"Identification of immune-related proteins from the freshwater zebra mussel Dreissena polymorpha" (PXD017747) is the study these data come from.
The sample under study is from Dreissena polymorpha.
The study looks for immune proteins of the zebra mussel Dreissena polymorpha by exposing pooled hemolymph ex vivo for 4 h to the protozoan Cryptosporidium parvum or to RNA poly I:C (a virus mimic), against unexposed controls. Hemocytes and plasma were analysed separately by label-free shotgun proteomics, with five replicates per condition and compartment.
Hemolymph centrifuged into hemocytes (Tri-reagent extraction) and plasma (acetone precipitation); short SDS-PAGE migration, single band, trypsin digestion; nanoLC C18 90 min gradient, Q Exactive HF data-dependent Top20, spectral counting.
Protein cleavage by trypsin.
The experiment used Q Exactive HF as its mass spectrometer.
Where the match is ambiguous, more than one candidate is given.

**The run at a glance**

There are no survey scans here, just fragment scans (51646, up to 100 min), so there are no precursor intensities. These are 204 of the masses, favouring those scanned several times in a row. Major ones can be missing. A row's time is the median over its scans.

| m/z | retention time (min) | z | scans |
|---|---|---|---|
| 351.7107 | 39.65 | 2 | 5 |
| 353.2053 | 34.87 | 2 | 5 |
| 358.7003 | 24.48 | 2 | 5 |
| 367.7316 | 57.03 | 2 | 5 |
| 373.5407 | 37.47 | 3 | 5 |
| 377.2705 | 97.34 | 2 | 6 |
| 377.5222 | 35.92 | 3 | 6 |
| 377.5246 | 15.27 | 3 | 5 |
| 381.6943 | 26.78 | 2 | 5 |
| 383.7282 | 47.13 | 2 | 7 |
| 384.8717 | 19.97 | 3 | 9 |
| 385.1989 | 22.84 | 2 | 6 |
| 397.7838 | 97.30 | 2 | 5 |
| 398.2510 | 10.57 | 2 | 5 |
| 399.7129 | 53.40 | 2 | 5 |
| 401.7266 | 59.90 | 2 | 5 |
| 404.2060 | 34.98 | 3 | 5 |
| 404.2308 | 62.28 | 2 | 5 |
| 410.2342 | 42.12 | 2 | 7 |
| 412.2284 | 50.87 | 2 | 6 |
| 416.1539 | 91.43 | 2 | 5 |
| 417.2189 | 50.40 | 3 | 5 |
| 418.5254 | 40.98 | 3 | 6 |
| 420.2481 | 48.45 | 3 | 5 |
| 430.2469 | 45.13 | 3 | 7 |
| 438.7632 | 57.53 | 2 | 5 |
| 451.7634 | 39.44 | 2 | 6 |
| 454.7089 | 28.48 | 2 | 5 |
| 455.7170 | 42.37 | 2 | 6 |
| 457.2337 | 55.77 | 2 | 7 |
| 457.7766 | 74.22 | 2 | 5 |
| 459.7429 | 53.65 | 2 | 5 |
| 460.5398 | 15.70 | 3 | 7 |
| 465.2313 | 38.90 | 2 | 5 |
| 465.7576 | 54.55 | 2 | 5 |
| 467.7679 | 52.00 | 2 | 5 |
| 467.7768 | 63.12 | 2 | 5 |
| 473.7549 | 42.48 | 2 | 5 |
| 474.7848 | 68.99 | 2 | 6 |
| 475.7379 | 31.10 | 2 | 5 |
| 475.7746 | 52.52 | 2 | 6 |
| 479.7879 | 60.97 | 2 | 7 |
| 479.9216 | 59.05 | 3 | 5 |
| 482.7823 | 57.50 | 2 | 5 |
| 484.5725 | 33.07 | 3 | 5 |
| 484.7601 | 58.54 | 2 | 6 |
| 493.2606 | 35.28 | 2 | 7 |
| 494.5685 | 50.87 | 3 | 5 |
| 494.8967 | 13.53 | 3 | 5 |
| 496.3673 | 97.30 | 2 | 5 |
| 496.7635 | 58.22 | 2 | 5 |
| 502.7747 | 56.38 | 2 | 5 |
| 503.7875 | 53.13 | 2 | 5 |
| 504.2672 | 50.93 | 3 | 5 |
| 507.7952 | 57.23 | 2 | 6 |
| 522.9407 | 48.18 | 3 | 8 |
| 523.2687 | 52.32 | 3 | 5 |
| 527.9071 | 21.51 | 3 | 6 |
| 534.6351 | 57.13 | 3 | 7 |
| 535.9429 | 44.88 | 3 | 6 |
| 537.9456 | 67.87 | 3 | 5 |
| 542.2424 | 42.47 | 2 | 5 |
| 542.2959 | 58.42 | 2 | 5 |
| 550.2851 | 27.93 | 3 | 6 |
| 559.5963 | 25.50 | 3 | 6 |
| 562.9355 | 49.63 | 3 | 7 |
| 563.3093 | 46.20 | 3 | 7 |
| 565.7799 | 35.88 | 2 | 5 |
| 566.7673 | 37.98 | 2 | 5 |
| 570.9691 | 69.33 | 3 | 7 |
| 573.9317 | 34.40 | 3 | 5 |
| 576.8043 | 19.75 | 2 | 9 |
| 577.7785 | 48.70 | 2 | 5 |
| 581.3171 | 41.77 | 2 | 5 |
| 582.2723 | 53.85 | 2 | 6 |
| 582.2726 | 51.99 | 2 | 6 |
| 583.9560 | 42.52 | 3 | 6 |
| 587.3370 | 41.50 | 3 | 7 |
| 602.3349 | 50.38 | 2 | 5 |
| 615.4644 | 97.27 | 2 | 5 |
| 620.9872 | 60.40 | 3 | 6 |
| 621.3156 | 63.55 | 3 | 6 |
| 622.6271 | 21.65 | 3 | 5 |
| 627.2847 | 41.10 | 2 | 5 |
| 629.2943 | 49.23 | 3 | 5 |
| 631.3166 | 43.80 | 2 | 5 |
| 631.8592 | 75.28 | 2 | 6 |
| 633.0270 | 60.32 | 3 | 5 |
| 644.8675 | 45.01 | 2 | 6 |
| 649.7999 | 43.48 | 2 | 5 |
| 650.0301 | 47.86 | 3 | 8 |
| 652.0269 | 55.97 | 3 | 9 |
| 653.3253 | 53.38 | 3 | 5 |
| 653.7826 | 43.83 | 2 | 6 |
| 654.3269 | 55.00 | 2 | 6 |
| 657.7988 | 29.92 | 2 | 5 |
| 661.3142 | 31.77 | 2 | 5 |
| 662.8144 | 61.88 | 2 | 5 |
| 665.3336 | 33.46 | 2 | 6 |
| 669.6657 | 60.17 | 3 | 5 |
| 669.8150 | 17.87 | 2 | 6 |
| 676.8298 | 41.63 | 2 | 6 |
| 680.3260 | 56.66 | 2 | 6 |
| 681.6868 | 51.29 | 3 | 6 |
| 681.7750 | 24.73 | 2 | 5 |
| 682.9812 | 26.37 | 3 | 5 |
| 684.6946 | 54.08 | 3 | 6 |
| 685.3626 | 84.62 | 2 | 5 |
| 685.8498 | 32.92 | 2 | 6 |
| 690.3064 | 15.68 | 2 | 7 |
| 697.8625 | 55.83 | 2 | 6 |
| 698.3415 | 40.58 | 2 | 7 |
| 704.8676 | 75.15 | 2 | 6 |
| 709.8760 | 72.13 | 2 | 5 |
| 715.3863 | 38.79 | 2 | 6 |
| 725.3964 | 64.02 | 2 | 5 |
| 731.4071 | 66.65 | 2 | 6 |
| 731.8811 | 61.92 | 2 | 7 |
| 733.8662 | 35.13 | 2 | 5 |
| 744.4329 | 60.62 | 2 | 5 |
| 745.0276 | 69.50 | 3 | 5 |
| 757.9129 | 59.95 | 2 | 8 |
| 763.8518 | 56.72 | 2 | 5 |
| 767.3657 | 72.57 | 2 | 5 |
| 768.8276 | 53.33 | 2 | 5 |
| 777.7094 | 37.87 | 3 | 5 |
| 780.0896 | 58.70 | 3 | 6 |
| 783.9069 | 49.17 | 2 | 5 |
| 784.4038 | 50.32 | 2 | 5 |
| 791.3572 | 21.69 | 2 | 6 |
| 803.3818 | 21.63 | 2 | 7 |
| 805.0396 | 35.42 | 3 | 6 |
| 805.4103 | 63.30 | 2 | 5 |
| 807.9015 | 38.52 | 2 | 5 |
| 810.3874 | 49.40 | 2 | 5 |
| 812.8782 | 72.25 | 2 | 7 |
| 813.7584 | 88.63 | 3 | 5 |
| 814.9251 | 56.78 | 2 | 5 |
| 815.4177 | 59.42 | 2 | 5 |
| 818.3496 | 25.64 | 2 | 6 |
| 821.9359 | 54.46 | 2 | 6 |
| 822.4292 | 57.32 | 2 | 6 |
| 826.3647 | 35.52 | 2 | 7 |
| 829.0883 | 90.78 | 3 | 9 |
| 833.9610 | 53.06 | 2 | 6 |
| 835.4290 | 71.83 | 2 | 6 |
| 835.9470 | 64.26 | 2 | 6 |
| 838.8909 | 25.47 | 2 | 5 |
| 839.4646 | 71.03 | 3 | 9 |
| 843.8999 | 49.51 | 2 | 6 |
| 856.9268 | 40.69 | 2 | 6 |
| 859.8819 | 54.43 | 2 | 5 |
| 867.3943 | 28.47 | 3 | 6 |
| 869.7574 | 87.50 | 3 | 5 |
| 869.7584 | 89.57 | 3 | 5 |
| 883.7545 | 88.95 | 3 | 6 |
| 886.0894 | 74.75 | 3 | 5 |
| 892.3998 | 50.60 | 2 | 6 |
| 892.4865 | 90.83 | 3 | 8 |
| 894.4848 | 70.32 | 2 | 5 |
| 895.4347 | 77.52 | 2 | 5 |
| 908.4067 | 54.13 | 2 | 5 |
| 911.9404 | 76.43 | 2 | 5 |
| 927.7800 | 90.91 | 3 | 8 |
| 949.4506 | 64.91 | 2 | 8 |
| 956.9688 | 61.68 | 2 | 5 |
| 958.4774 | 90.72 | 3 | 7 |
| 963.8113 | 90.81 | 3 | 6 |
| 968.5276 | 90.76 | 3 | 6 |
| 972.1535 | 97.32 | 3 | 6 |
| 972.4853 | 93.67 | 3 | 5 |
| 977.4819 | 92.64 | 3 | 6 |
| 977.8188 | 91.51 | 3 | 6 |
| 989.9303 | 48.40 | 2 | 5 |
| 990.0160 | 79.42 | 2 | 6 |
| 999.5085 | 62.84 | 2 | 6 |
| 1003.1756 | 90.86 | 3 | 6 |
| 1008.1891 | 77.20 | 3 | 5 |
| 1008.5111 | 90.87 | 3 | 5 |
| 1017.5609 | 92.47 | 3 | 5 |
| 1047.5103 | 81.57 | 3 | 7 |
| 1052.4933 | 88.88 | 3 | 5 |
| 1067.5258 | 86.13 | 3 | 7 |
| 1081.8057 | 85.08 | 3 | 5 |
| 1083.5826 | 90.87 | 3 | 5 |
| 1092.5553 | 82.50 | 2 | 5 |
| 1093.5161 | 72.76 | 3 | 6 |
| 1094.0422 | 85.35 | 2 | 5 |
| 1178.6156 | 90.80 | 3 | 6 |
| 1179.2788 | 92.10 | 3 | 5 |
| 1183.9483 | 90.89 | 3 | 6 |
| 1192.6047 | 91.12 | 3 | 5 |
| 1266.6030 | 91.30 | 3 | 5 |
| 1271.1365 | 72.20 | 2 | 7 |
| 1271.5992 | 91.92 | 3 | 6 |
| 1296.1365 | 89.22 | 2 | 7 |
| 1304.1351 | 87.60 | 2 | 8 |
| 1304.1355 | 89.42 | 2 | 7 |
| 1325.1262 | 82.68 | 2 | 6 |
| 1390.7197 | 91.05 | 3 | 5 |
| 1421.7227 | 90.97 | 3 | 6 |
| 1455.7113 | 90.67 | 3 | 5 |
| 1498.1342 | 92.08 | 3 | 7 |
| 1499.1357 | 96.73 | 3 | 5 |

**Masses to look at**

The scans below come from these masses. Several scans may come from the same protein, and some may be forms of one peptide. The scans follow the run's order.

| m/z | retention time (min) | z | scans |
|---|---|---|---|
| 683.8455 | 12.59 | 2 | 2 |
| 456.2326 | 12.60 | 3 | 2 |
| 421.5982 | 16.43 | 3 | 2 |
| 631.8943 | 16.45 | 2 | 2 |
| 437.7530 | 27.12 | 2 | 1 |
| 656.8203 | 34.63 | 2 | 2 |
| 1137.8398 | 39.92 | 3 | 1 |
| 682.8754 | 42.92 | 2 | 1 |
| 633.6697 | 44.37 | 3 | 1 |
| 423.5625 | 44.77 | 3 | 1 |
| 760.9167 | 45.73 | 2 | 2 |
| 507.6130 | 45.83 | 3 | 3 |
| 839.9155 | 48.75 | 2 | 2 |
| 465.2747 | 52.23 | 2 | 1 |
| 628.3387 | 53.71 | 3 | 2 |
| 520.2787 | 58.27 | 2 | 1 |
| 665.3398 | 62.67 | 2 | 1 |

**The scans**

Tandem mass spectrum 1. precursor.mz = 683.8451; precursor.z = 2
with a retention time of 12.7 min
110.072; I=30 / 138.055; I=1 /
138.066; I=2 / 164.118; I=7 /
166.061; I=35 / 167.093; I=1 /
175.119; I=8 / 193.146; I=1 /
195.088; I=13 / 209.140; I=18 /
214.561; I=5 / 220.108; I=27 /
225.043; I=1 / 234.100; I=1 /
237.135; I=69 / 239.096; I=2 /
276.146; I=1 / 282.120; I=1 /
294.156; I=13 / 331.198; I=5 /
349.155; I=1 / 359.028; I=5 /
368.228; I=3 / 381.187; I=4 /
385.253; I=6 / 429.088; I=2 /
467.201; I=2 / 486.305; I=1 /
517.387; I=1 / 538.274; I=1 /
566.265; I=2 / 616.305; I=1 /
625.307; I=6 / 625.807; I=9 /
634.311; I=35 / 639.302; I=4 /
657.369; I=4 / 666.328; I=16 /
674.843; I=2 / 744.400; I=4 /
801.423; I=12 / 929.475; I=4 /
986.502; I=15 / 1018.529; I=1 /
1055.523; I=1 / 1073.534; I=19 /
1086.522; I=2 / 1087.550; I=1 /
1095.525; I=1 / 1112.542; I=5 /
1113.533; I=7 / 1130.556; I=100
Matches:
1. VHGSGQGSGNTPIR (prob. 99%)
Matched peaks:
imm H: 110.07
internal HG-CO: 167.09
y1: 175.12
internal HG: 195.09
a2: 209.14
b2: 237.14
b3-H2O: 276.15
internal HGS: 282.12
b3: 294.16
y3-NH3: 368.23
b4: 381.19
y3: 385.25
y4: 486.31
a6: 538.27
b6: 566.27
y13-H2O++: 625.31
y13++: 634.31
y6: 657.37
precursor-H2O++: 674.84
y7: 744.40
y8: 801.42
y9: 929.48
y10: 986.50
y11-H2O: 1055.52
y11: 1073.53
y12-H2O: 1112.54
y12-NH3: 1113.53
y12: 1130.56

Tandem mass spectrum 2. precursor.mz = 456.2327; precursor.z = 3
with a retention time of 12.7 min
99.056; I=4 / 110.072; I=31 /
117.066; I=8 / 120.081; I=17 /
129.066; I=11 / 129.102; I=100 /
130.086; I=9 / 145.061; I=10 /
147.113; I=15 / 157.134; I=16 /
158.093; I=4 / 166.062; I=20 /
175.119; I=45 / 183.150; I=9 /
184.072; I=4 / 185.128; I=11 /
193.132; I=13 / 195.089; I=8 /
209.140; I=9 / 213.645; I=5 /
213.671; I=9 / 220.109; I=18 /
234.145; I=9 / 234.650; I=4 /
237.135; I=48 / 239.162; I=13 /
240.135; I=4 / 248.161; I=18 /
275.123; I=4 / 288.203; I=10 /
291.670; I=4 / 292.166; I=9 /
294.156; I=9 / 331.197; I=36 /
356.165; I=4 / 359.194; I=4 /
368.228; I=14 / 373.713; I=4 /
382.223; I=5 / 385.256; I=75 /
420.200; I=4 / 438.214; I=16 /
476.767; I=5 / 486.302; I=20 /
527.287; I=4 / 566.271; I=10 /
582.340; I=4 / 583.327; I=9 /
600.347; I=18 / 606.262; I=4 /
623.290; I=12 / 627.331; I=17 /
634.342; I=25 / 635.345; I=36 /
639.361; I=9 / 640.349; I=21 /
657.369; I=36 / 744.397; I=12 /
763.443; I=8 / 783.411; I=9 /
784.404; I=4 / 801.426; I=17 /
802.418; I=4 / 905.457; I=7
Same neutral mass as scan 1, in a different charge state and at about the same time. Shared peaks include scan 1's b3, b6, y1, y3, y4, y6, y7 and y8.
Matches:
1. VHGSGQGSGNTPIR (prob. 99%)
Matched peaks:
imm H: 110.07
internal GS-CO: 117.07
internal GS: 145.06
y1-NH3: 158.09
y1: 175.12
y3++: 193.13
internal HG: 195.09
a2: 209.14
y4-H2O++: 234.65
b2: 237.14
b6-NH3++: 275.12
y2: 288.20
y5-H2O++: 291.67
y5-NH3++: 292.17
b3: 294.16
y3-NH3: 368.23
y3: 385.26
b5-H2O: 420.20
b5: 438.21
y4: 486.30
b6: 566.27
y5-H2O: 582.34
y5-NH3: 583.33
y5: 600.35
b7-NH3: 606.26
b7: 623.29
y6-H2O: 639.36
y6-NH3: 640.35
y6: 657.37
y7: 744.40
y8-H2O: 783.41
y8: 801.43

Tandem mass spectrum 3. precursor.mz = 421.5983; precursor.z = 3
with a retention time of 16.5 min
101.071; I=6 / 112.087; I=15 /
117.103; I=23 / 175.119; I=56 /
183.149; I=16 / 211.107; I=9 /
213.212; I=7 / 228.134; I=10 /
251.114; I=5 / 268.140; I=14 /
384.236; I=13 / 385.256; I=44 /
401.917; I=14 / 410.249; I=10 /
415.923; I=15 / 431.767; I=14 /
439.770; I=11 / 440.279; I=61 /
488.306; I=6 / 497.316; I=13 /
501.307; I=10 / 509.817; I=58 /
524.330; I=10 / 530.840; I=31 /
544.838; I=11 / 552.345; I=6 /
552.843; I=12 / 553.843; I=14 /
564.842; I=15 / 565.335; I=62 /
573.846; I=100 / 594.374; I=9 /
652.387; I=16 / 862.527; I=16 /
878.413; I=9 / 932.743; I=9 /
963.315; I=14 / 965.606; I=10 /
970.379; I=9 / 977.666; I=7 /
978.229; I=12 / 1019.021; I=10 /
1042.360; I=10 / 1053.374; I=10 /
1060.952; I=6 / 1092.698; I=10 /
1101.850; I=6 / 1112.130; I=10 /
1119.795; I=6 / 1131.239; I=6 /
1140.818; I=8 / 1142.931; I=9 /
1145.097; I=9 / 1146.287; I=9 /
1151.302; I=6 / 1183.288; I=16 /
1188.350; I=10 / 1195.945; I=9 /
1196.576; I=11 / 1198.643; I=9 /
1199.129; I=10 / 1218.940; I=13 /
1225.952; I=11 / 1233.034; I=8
Matches:
1. VQRPIQRPIR (prob. 99%)
Matched peaks:
imm Q: 101.07
imm R-NH3: 112.09
y1: 175.12
b2-NH3: 211.11
b2: 228.13
b3: 384.24
y3: 385.26
precursor-NH3+++: 415.92
y7-NH3++: 431.77
b7++: 439.77
y7++: 440.28
y8-NH3++: 509.82
y4-NH3: 524.33
b9++: 544.84
y9-NH3++: 573.85
b5: 594.37
y5-NH3: 652.39
y7-NH3: 862.53

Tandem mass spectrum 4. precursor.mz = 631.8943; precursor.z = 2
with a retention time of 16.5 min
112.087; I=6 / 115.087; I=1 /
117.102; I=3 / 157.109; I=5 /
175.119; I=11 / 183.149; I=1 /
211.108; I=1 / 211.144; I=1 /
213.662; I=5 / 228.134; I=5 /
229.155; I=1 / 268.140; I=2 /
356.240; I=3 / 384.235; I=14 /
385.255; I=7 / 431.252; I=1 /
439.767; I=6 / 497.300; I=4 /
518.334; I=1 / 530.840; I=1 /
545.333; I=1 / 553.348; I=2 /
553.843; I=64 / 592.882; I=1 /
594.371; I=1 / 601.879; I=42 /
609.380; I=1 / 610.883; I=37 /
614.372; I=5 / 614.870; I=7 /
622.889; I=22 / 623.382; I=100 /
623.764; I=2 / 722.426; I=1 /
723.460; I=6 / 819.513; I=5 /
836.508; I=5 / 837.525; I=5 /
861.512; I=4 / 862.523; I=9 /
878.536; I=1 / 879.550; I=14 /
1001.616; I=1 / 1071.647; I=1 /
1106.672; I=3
Same neutral mass as scan 3, in a different charge state and at about the same time. Shared peaks include that scan's b2, b3, b5, b7++, y1 and y3.
Matches:
1. VQRPIQRPIR (prob. 99%)
Matched peaks:
imm R-NH3: 112.09
y1-H2O: 157.11
y1: 175.12
internal PI-CO: 183.15
b2-NH3: 211.11
internal PI: 211.14
b2: 228.13
a3: 356.24
b3: 384.24
y3: 385.26
b7-NH3++: 431.25
b7++: 439.77
y8++: 518.33
b5: 594.37
precursor-H2O++: 622.89
precursor-NH3++: 623.38
b6: 722.43
b7-NH3: 861.51
y7-NH3: 862.52
b7: 878.54
y7: 879.55
b9-NH3: 1071.65

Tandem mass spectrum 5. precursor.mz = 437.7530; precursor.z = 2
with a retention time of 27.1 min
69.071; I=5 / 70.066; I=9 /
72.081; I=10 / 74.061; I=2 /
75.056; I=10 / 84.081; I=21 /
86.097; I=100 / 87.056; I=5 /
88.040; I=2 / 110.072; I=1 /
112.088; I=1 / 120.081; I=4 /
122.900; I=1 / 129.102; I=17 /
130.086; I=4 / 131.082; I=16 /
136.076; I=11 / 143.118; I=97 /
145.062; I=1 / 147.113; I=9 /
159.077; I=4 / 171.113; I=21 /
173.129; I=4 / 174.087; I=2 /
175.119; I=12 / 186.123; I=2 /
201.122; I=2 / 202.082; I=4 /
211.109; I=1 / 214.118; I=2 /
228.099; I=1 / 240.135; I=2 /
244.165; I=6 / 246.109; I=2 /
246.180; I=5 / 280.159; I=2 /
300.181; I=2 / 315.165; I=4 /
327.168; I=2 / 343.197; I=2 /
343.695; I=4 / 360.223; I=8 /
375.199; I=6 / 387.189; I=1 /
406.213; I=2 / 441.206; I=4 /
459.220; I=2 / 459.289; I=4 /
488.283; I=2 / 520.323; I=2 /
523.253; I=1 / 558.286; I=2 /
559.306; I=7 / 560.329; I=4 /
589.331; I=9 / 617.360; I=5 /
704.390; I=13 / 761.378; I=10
Matches:
1. GISGTVNVK (prob. 99%)
Matched peaks:
imm V: 72.08
imm T: 74.06
imm K-NH3: 84.08
imm L/I: 86.10
imm N: 87.06
y1-H2O: 129.10
y1-NH3: 130.09
internal GT-CO: 131.08
a2: 143.12
internal SG: 145.06
y1: 147.11
internal GT: 159.08
b2: 171.11
internal IS-CO: 173.13
internal VN-CO: 186.12
internal IS: 201.12
internal VN: 214.12
internal SGT-H2O: 228.10
b3-H2O: 240.14
internal SGT: 246.11
y2: 246.18
y6-H2O++: 300.18
b4: 315.17
y3-NH3: 343.20
y7-H2O++: 343.70
y3: 360.22
y4: 459.29
y6: 617.36
y7: 704.39
Probably co-isolated: IGDTIAER, charge 2, m/z 437.74; its peaks: y1 175.12, y3 375.20, b4 387.19, y4 488.28, y5 589.33, y7 761.38

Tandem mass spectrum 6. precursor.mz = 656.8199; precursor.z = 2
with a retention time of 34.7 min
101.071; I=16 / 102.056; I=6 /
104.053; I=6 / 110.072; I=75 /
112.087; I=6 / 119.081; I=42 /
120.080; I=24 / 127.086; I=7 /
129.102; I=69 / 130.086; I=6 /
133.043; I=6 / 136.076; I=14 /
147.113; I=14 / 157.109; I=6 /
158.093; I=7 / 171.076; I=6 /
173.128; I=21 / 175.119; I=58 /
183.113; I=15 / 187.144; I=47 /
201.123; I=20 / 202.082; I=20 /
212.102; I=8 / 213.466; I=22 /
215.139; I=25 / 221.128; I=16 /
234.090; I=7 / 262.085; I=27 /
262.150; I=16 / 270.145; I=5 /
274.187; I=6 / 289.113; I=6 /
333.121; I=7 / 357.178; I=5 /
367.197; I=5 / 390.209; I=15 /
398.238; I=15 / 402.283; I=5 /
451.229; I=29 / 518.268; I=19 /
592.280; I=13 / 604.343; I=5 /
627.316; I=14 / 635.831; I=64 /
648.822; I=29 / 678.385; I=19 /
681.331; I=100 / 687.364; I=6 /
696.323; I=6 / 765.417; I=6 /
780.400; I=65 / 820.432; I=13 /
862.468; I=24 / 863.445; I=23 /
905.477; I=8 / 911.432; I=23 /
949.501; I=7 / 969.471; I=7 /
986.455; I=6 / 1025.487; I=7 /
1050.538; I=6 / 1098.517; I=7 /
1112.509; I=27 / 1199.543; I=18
Matches:
1. LSSNMVYQQSR (prob. 99%)
Matched peaks:
imm Q: 101.07
imm M: 104.05
imm R-NH3: 112.09
imm Y: 136.08
y1-H2O: 157.11
y1-NH3: 158.09
a2: 173.13
y1: 175.12
b2-H2O: 183.11
b2: 201.12
y2: 262.15
b3-H2O: 270.15
internal SSN: 289.11
internal SNM: 333.12
y3: 390.21
y4: 518.27
y5: 681.33
y6: 780.40
y7: 911.43
y8: 1025.49
y9: 1112.51
y10: 1199.54

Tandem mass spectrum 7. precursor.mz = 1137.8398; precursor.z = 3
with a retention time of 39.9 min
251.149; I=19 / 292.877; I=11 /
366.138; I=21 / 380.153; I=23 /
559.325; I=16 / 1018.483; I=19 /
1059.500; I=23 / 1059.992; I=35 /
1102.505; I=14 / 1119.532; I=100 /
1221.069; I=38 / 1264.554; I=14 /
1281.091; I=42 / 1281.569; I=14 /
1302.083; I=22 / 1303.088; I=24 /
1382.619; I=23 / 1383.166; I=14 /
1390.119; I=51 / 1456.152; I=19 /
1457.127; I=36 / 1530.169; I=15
Matches: unknown

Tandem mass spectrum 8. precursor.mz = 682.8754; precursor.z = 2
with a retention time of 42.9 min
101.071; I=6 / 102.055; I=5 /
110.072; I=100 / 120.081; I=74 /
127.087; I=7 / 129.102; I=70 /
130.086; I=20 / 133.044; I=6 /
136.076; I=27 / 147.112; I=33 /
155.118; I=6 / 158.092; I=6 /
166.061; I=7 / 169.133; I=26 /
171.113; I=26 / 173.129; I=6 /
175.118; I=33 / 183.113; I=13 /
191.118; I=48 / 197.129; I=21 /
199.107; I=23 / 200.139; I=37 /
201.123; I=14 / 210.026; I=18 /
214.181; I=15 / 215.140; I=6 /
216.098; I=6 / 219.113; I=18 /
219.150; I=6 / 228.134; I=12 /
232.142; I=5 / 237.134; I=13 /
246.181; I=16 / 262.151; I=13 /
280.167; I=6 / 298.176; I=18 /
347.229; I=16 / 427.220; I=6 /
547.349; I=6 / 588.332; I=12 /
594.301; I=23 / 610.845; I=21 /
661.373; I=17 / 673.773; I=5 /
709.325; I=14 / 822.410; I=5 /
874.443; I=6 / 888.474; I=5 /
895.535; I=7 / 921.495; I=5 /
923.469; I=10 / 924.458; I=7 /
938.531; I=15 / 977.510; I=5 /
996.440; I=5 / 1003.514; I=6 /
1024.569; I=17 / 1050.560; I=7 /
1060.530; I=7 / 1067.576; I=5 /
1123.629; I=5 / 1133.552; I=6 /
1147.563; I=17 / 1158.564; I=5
Matches:
1. TPVEGYK(+43.01)TVTVK (prob. 90%)
Matched peaks:
imm E: 102.06
y1-H2O: 129.10
y1-NH3: 130.09
imm Y: 136.08
y1: 147.11
a2: 171.11
b2: 199.11
y2: 246.18
b3-H2O: 280.17
b3: 298.18
y3: 347.23
b4: 427.22
y5: 547.35
y8-NH3: 921.50
y8: 938.53
y9: 1067.58

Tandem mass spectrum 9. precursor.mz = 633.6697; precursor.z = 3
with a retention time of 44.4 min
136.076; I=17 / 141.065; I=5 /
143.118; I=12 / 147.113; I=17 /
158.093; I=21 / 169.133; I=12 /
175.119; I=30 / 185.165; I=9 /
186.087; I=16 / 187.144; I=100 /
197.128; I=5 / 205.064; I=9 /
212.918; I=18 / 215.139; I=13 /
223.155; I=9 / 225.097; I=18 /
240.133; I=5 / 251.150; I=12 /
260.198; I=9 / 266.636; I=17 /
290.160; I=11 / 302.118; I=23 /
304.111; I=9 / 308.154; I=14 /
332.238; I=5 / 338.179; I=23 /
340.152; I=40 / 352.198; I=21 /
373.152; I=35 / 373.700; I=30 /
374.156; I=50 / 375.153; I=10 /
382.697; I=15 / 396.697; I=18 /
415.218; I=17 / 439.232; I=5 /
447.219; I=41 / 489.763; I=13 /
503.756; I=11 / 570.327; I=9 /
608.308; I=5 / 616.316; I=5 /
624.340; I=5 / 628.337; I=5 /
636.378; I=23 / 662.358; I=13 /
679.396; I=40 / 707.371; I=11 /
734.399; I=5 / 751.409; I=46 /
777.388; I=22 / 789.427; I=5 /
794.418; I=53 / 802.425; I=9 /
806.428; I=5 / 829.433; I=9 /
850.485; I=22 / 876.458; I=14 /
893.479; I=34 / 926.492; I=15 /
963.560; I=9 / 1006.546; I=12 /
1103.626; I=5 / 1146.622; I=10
Matches:
1. TLHSIHGM(+15.99)IVDGLK(+43.01)YR (prob. 90%)
Matched peaks:
imm Y: 136.08
y1-NH3: 158.09
y1: 175.12
a2: 187.14
b2-H2O: 197.13
internal GM(+15.99): 205.06
b2: 215.14
internal LH-CO: 223.16
internal HS: 225.10
internal LH: 251.15
y2: 338.18
b3: 352.20
b7++: 373.70
b4: 439.23
b8++: 447.22
b9++: 503.76
y5-NH3: 662.36
y5: 679.40
y6-NH3: 777.39
y6: 794.42
b8-CH4SO: 829.43
y7-NH3: 876.46
y7: 893.48
y10-CH4SO: 1146.62

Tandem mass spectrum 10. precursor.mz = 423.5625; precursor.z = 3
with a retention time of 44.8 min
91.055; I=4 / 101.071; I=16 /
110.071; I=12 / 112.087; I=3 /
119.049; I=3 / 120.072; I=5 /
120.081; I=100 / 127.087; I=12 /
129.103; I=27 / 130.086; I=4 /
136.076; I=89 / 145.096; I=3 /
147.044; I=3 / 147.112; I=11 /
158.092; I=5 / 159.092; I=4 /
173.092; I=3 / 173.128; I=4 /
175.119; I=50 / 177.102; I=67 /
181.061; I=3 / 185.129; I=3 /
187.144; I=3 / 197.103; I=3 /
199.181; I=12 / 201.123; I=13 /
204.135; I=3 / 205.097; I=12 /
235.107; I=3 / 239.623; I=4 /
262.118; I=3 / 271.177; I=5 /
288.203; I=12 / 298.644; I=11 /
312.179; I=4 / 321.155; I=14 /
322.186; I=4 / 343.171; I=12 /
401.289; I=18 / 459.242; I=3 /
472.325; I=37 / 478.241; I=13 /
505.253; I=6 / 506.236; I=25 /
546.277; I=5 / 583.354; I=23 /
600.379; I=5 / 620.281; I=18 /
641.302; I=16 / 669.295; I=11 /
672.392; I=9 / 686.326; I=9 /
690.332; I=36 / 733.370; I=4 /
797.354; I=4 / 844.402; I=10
Matches:
1. GREYYQALLR (prob. 99%)
Matched peaks:
imm Q: 101.07
imm R-NH3: 112.09
imm Y: 136.08
y1-NH3: 158.09
y1: 175.12
b2-NH3: 197.10
y2-NH3: 271.18
y2: 288.20
b3: 343.17
y3: 401.29
y4: 472.33
a4: 478.24
b4: 506.24
y5-NH3: 583.35
y5: 600.38
a5: 641.30
b5: 669.30
b6: 797.35

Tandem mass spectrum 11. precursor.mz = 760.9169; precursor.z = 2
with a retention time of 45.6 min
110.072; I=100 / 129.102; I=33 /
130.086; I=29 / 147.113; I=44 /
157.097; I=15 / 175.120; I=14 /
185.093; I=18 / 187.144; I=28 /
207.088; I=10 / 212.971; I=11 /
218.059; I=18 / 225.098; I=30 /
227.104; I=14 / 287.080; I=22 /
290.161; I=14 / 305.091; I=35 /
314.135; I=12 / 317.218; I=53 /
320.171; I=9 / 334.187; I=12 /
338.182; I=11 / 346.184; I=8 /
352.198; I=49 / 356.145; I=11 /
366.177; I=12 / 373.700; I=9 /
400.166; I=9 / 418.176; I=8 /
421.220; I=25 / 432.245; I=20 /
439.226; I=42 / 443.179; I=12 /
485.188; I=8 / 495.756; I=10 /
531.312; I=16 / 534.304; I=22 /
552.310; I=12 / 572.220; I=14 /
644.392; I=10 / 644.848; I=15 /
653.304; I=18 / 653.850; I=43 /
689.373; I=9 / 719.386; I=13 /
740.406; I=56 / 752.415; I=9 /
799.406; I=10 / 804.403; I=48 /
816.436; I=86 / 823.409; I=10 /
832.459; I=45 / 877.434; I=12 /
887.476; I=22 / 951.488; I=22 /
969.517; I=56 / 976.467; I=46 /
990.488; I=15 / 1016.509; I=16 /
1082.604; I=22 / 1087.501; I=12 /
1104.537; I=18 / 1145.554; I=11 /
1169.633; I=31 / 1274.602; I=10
Relative to scan 9, this peptide measures about 378.17 Da lighter. Shared peaks include scan 9's b3, b4 and b7++.
Matches:
1. TLHSIHGMIVDGLK (prob. 99%)
Matched peaks:
imm H: 110.07
y1-H2O: 129.10
y1-NH3: 130.09
y1: 147.11
a2: 187.14
internal HS-H2O: 207.09
internal HS: 225.10
y3: 317.22
internal LHS-H2O: 320.17
b3-H2O: 334.19
internal LHS: 338.18
b3: 352.20
b7++: 373.70
b4-H2O: 421.22
y4: 432.25
b4: 439.23
y5: 531.31
b5-H2O: 534.30
b5: 552.31
y6: 644.39
y12-H2O++: 644.85
y12++: 653.85
b6: 689.37
y8: 832.46
b8: 877.43
y9: 969.52
y10: 1082.60
y11: 1169.63
Probably co-isolated: SPEEEFPSGM(+15.99)LQR, charge 2, m/z 761.85; its peaks: y1 175.12, b2 185.09, b3 314.14, b4 443.18, b5 572.22, y7 804.40

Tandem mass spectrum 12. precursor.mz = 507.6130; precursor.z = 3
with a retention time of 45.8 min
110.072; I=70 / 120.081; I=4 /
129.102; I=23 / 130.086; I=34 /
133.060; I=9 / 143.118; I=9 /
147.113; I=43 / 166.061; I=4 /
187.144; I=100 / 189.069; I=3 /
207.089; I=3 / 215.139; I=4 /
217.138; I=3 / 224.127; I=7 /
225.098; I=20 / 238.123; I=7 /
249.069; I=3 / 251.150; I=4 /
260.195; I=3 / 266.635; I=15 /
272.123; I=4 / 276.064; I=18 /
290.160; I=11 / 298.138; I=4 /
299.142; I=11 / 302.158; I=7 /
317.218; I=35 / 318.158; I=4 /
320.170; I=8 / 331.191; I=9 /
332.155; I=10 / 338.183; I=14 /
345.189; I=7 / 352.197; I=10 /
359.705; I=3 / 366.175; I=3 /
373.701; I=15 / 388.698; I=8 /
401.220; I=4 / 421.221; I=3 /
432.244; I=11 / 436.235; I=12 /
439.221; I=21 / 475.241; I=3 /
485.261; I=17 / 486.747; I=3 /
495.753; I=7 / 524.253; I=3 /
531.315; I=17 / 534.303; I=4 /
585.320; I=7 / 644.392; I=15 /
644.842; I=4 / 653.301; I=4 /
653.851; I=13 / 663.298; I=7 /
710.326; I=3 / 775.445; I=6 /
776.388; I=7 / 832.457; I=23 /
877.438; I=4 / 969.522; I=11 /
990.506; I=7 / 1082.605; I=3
Same neutral mass as scan 11, in a different charge state and at about the same time. The peaks in common include scan 11's y3, y4, y5, y6, y8, y9, y10 and y12++.
Matches:
1. TLHSIHGMIVDGLK (prob. 99%)
Matched peaks:
imm H: 110.07
y1-H2O: 129.10
y1-NH3: 130.09
y1: 147.11
a2: 187.14
internal GM: 189.07
internal HS-H2O: 207.09
b2: 215.14
internal HS: 225.10
internal LH: 251.15
y2: 260.20
internal VDG: 272.12
y3: 317.22
internal LHS-H2O: 320.17
internal LHS: 338.18
b6++: 345.19
b3: 352.20
b7++: 373.70
internal GMIV: 401.22
b4-H2O: 421.22
y4: 432.24
y12+++: 436.24
b8++: 439.22
internal HSIH: 475.24
y9++: 485.26
y5: 531.32
b5-H2O: 534.30
y11++: 585.32
y6: 644.39
y12-H2O++: 644.84
y12++: 653.85
y7: 775.45
y8: 832.46
b8: 877.44
y9: 969.52
b9: 990.51
y10: 1082.61

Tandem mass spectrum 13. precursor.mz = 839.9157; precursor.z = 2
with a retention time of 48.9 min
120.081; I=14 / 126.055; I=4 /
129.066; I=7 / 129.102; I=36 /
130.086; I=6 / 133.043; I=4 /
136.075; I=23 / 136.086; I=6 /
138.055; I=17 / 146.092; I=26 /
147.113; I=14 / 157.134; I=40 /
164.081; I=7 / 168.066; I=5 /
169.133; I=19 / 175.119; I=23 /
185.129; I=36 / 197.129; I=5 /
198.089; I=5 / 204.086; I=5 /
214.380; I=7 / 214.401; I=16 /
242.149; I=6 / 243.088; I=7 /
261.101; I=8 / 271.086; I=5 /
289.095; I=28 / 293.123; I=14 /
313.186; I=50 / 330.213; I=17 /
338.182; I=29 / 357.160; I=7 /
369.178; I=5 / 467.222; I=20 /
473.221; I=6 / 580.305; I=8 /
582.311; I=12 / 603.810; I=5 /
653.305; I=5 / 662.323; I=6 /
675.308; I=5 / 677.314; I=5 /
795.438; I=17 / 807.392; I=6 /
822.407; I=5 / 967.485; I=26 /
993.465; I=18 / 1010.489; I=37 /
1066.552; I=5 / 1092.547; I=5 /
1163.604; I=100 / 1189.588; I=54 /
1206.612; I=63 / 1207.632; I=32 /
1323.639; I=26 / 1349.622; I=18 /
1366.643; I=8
Matches: unknown

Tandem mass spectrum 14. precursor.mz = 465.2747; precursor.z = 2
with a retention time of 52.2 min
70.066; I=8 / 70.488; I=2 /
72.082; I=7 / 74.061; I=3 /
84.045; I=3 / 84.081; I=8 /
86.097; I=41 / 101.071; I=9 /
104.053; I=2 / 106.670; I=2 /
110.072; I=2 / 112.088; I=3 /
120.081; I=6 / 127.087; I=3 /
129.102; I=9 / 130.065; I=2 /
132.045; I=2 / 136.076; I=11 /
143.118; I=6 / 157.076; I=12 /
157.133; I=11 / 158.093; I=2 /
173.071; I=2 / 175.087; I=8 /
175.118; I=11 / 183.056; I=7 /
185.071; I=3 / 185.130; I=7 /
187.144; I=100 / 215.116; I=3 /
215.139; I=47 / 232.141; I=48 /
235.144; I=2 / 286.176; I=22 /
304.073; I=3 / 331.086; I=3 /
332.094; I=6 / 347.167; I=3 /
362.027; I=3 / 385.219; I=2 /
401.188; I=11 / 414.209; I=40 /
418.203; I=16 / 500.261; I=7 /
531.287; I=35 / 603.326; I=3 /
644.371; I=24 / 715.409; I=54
Matches:
1. TLAILADGR (prob. 99%)
Matched peaks:
a1: 74.06
imm L/I: 86.10
imm R-NH3: 112.09
internal LA-CO: 157.13
y1-NH3: 158.09
y1: 175.12
internal LA: 185.13
a2: 187.14
y2-NH3: 215.12
b2: 215.14
y2: 232.14
b3: 286.18
y3: 347.17
y4: 418.20
y5: 531.29
y6: 644.37
y7: 715.41

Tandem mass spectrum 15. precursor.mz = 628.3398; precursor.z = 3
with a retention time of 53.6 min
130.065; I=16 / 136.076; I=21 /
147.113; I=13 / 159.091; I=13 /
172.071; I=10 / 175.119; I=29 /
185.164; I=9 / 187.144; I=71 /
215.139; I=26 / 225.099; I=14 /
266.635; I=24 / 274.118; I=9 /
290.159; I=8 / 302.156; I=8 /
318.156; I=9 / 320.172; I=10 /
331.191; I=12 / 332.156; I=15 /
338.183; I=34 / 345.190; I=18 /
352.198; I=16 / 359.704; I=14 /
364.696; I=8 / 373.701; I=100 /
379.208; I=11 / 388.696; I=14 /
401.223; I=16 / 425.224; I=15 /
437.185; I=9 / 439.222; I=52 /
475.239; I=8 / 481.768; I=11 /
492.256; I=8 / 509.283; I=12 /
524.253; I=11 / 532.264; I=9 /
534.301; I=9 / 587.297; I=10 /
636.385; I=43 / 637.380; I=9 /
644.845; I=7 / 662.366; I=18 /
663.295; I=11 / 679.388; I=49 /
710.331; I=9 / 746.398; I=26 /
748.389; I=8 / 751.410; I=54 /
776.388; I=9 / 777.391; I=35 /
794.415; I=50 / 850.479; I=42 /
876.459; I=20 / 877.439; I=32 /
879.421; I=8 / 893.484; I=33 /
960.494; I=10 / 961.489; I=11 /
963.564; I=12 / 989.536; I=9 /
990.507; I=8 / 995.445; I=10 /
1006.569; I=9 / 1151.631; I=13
Compared with scan 9, this peptide measures about 15.99 Da lighter. The peaks in common include that scan's b2, b3, b7++, y1, y2, y5, y6 and y7.
Matches:
1. TLHSIHGMIVDGLK(+43.01)YR (prob. 90%)
Matched peaks:
imm Y: 136.08
y1: 175.12
a2: 187.14
b2: 215.14
internal HS: 225.10
y2-H2O: 320.17
y2: 338.18
b6++: 345.19
b3: 352.20
b7-H2O++: 364.70
b7++: 373.70
internal GMIV: 401.22
internal HSIH: 475.24
y3-NH3: 492.26
y3: 509.28
b5-H2O: 534.30
y5-NH3: 662.37
y5: 679.39
b7: 746.40
y6-NH3: 777.39
y6: 794.42
y7-NH3: 876.46
b8: 877.44
y7: 893.48
y8-NH3: 989.54
y8: 1006.57

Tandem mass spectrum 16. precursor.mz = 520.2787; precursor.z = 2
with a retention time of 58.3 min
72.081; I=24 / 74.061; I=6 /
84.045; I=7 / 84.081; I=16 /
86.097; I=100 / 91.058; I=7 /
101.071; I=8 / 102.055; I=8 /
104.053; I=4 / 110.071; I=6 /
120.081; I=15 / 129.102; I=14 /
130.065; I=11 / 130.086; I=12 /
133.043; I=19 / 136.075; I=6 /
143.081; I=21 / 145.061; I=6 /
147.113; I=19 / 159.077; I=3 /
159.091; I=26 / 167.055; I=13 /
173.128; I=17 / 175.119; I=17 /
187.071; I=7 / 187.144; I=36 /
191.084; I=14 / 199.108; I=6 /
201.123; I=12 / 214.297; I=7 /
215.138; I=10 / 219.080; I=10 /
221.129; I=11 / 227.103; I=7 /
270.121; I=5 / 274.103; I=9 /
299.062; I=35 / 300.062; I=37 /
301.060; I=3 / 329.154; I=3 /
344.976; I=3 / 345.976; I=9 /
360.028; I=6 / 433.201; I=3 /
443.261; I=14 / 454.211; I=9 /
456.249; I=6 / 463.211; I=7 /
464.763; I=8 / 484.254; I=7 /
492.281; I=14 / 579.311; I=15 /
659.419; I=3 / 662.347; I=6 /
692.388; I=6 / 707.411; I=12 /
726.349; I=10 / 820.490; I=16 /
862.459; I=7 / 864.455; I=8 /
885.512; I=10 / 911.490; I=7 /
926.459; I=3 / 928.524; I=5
Matches:
1. LSIM(+15.99)SPFTK (prob. 99%)
Matched peaks:
imm T: 74.06
imm K-NH3: 84.08
imm L/I: 86.10
imm M: 104.05
imm F: 120.08
y1-H2O: 129.10
y1-NH3: 130.09
y1: 147.11
a2: 173.13
b2: 201.12
y4: 492.28
y5: 579.31
y6-CH4SO: 662.35
y6: 726.35
y8: 926.46

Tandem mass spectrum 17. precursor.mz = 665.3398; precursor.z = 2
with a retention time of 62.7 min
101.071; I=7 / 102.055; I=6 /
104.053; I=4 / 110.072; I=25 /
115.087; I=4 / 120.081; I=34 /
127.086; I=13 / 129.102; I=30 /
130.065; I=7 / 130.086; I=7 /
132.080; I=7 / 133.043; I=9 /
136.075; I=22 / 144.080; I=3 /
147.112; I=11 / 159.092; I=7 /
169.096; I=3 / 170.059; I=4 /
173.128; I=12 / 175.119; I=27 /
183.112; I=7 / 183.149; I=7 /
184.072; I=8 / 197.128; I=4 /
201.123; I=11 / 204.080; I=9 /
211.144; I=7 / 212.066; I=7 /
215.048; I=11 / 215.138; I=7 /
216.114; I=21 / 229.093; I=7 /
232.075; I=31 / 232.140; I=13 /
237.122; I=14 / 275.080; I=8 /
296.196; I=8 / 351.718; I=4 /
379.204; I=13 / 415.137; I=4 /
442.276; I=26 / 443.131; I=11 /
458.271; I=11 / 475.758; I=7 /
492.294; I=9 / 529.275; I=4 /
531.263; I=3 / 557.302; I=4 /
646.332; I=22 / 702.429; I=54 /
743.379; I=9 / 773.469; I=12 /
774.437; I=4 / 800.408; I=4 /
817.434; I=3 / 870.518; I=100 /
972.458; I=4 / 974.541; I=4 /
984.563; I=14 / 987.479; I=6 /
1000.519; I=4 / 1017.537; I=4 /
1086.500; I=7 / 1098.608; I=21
Matches:
1. AC(+57.02)NNPAPLLFGR (prob. 75%)
Matched peaks:
imm F: 120.08
imm C(cam): 133.04
internal PA: 169.10
y1: 175.12
internal PL-CO: 183.15
a2: 204.08
internal PL: 211.14
internal NN: 229.09
b2: 232.08
y2: 232.14
internal C(+57.02)N: 275.08
y6++: 351.72
y3: 379.20
b4-NH3: 443.13
y4: 492.29
y6: 702.43
y7: 773.47
y8: 870.52
y9: 984.56
y10: 1098.61

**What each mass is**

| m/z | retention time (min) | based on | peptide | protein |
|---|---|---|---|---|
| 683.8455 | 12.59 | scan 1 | VHGSGQGSGNTPIR | Uncharacterized protein (A0A9D4H414) |
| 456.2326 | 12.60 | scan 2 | VHGSGQGSGNTPIR | Uncharacterized protein (A0A9D4H414) |
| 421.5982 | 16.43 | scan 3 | VQRPIQRPIR | Uncharacterized protein (A0A9D4H414) |
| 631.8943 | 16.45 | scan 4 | VQRPIQRPIR | Uncharacterized protein (A0A9D4H414) |
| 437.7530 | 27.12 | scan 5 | GISGTVNVK | a variant or close relative of VWFD domain-containing protein (A0A9D3YFR2) |
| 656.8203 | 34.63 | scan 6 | LSSNMVYQQSR | VWFD domain-containing protein (A0A9D3YFR2) |
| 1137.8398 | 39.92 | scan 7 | no label | - |
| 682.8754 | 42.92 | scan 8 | TPVEGYK(+43.01)TVTVK | VWFD domain-containing protein (A0A9D3YFR2) |
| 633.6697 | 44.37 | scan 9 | TLHSIHGM(+15.99)IVDGLK(+43.01)YR | Uncharacterized protein (A0A9D4LUD5) |
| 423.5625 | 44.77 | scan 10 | GREYYQALLR | Uncharacterized protein (A0A9D4ERV6) |
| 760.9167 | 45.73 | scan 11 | TLHSIHGMIVDGLK | Uncharacterized protein (A0A9D4LUD5) |
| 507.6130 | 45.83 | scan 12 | TLHSIHGMIVDGLK | Uncharacterized protein (A0A9D4LUD5) |
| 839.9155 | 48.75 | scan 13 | no label | - |
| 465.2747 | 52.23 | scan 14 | TLAILADGR | VWFD domain-containing protein (A0A9D3YFR2) |
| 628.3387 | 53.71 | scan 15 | TLHSIHGMIVDGLK(+43.01)YR | Uncharacterized protein (A0A9D4LUD5) |
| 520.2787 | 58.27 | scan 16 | LSIM(+15.99)SPFTK | VWFD domain-containing protein (A0A9D3YFR2) |
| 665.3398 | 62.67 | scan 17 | AC(+57.02)NNPAPLLFGR (uncertain) | - |

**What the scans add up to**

- Scans 1, 2, 3 and 4: 2 peptides of Uncharacterized protein (DPMN_131114, A0A9D4H414). These scans cover residues 85-98 and 198-207 of its 248 residues.
- Scans 5, 6, 8, 14 and 16: 5 peptides of VWFD domain-containing protein (DPMN_085264, A0A9D3YFR2) or of its close relatives.
- Scans 9, 11, 12 and 15: 2 peptides of Uncharacterized protein (DPMN_026951, A0A9D4LUD5). These scans cover residues 285-300 of its 326 residues.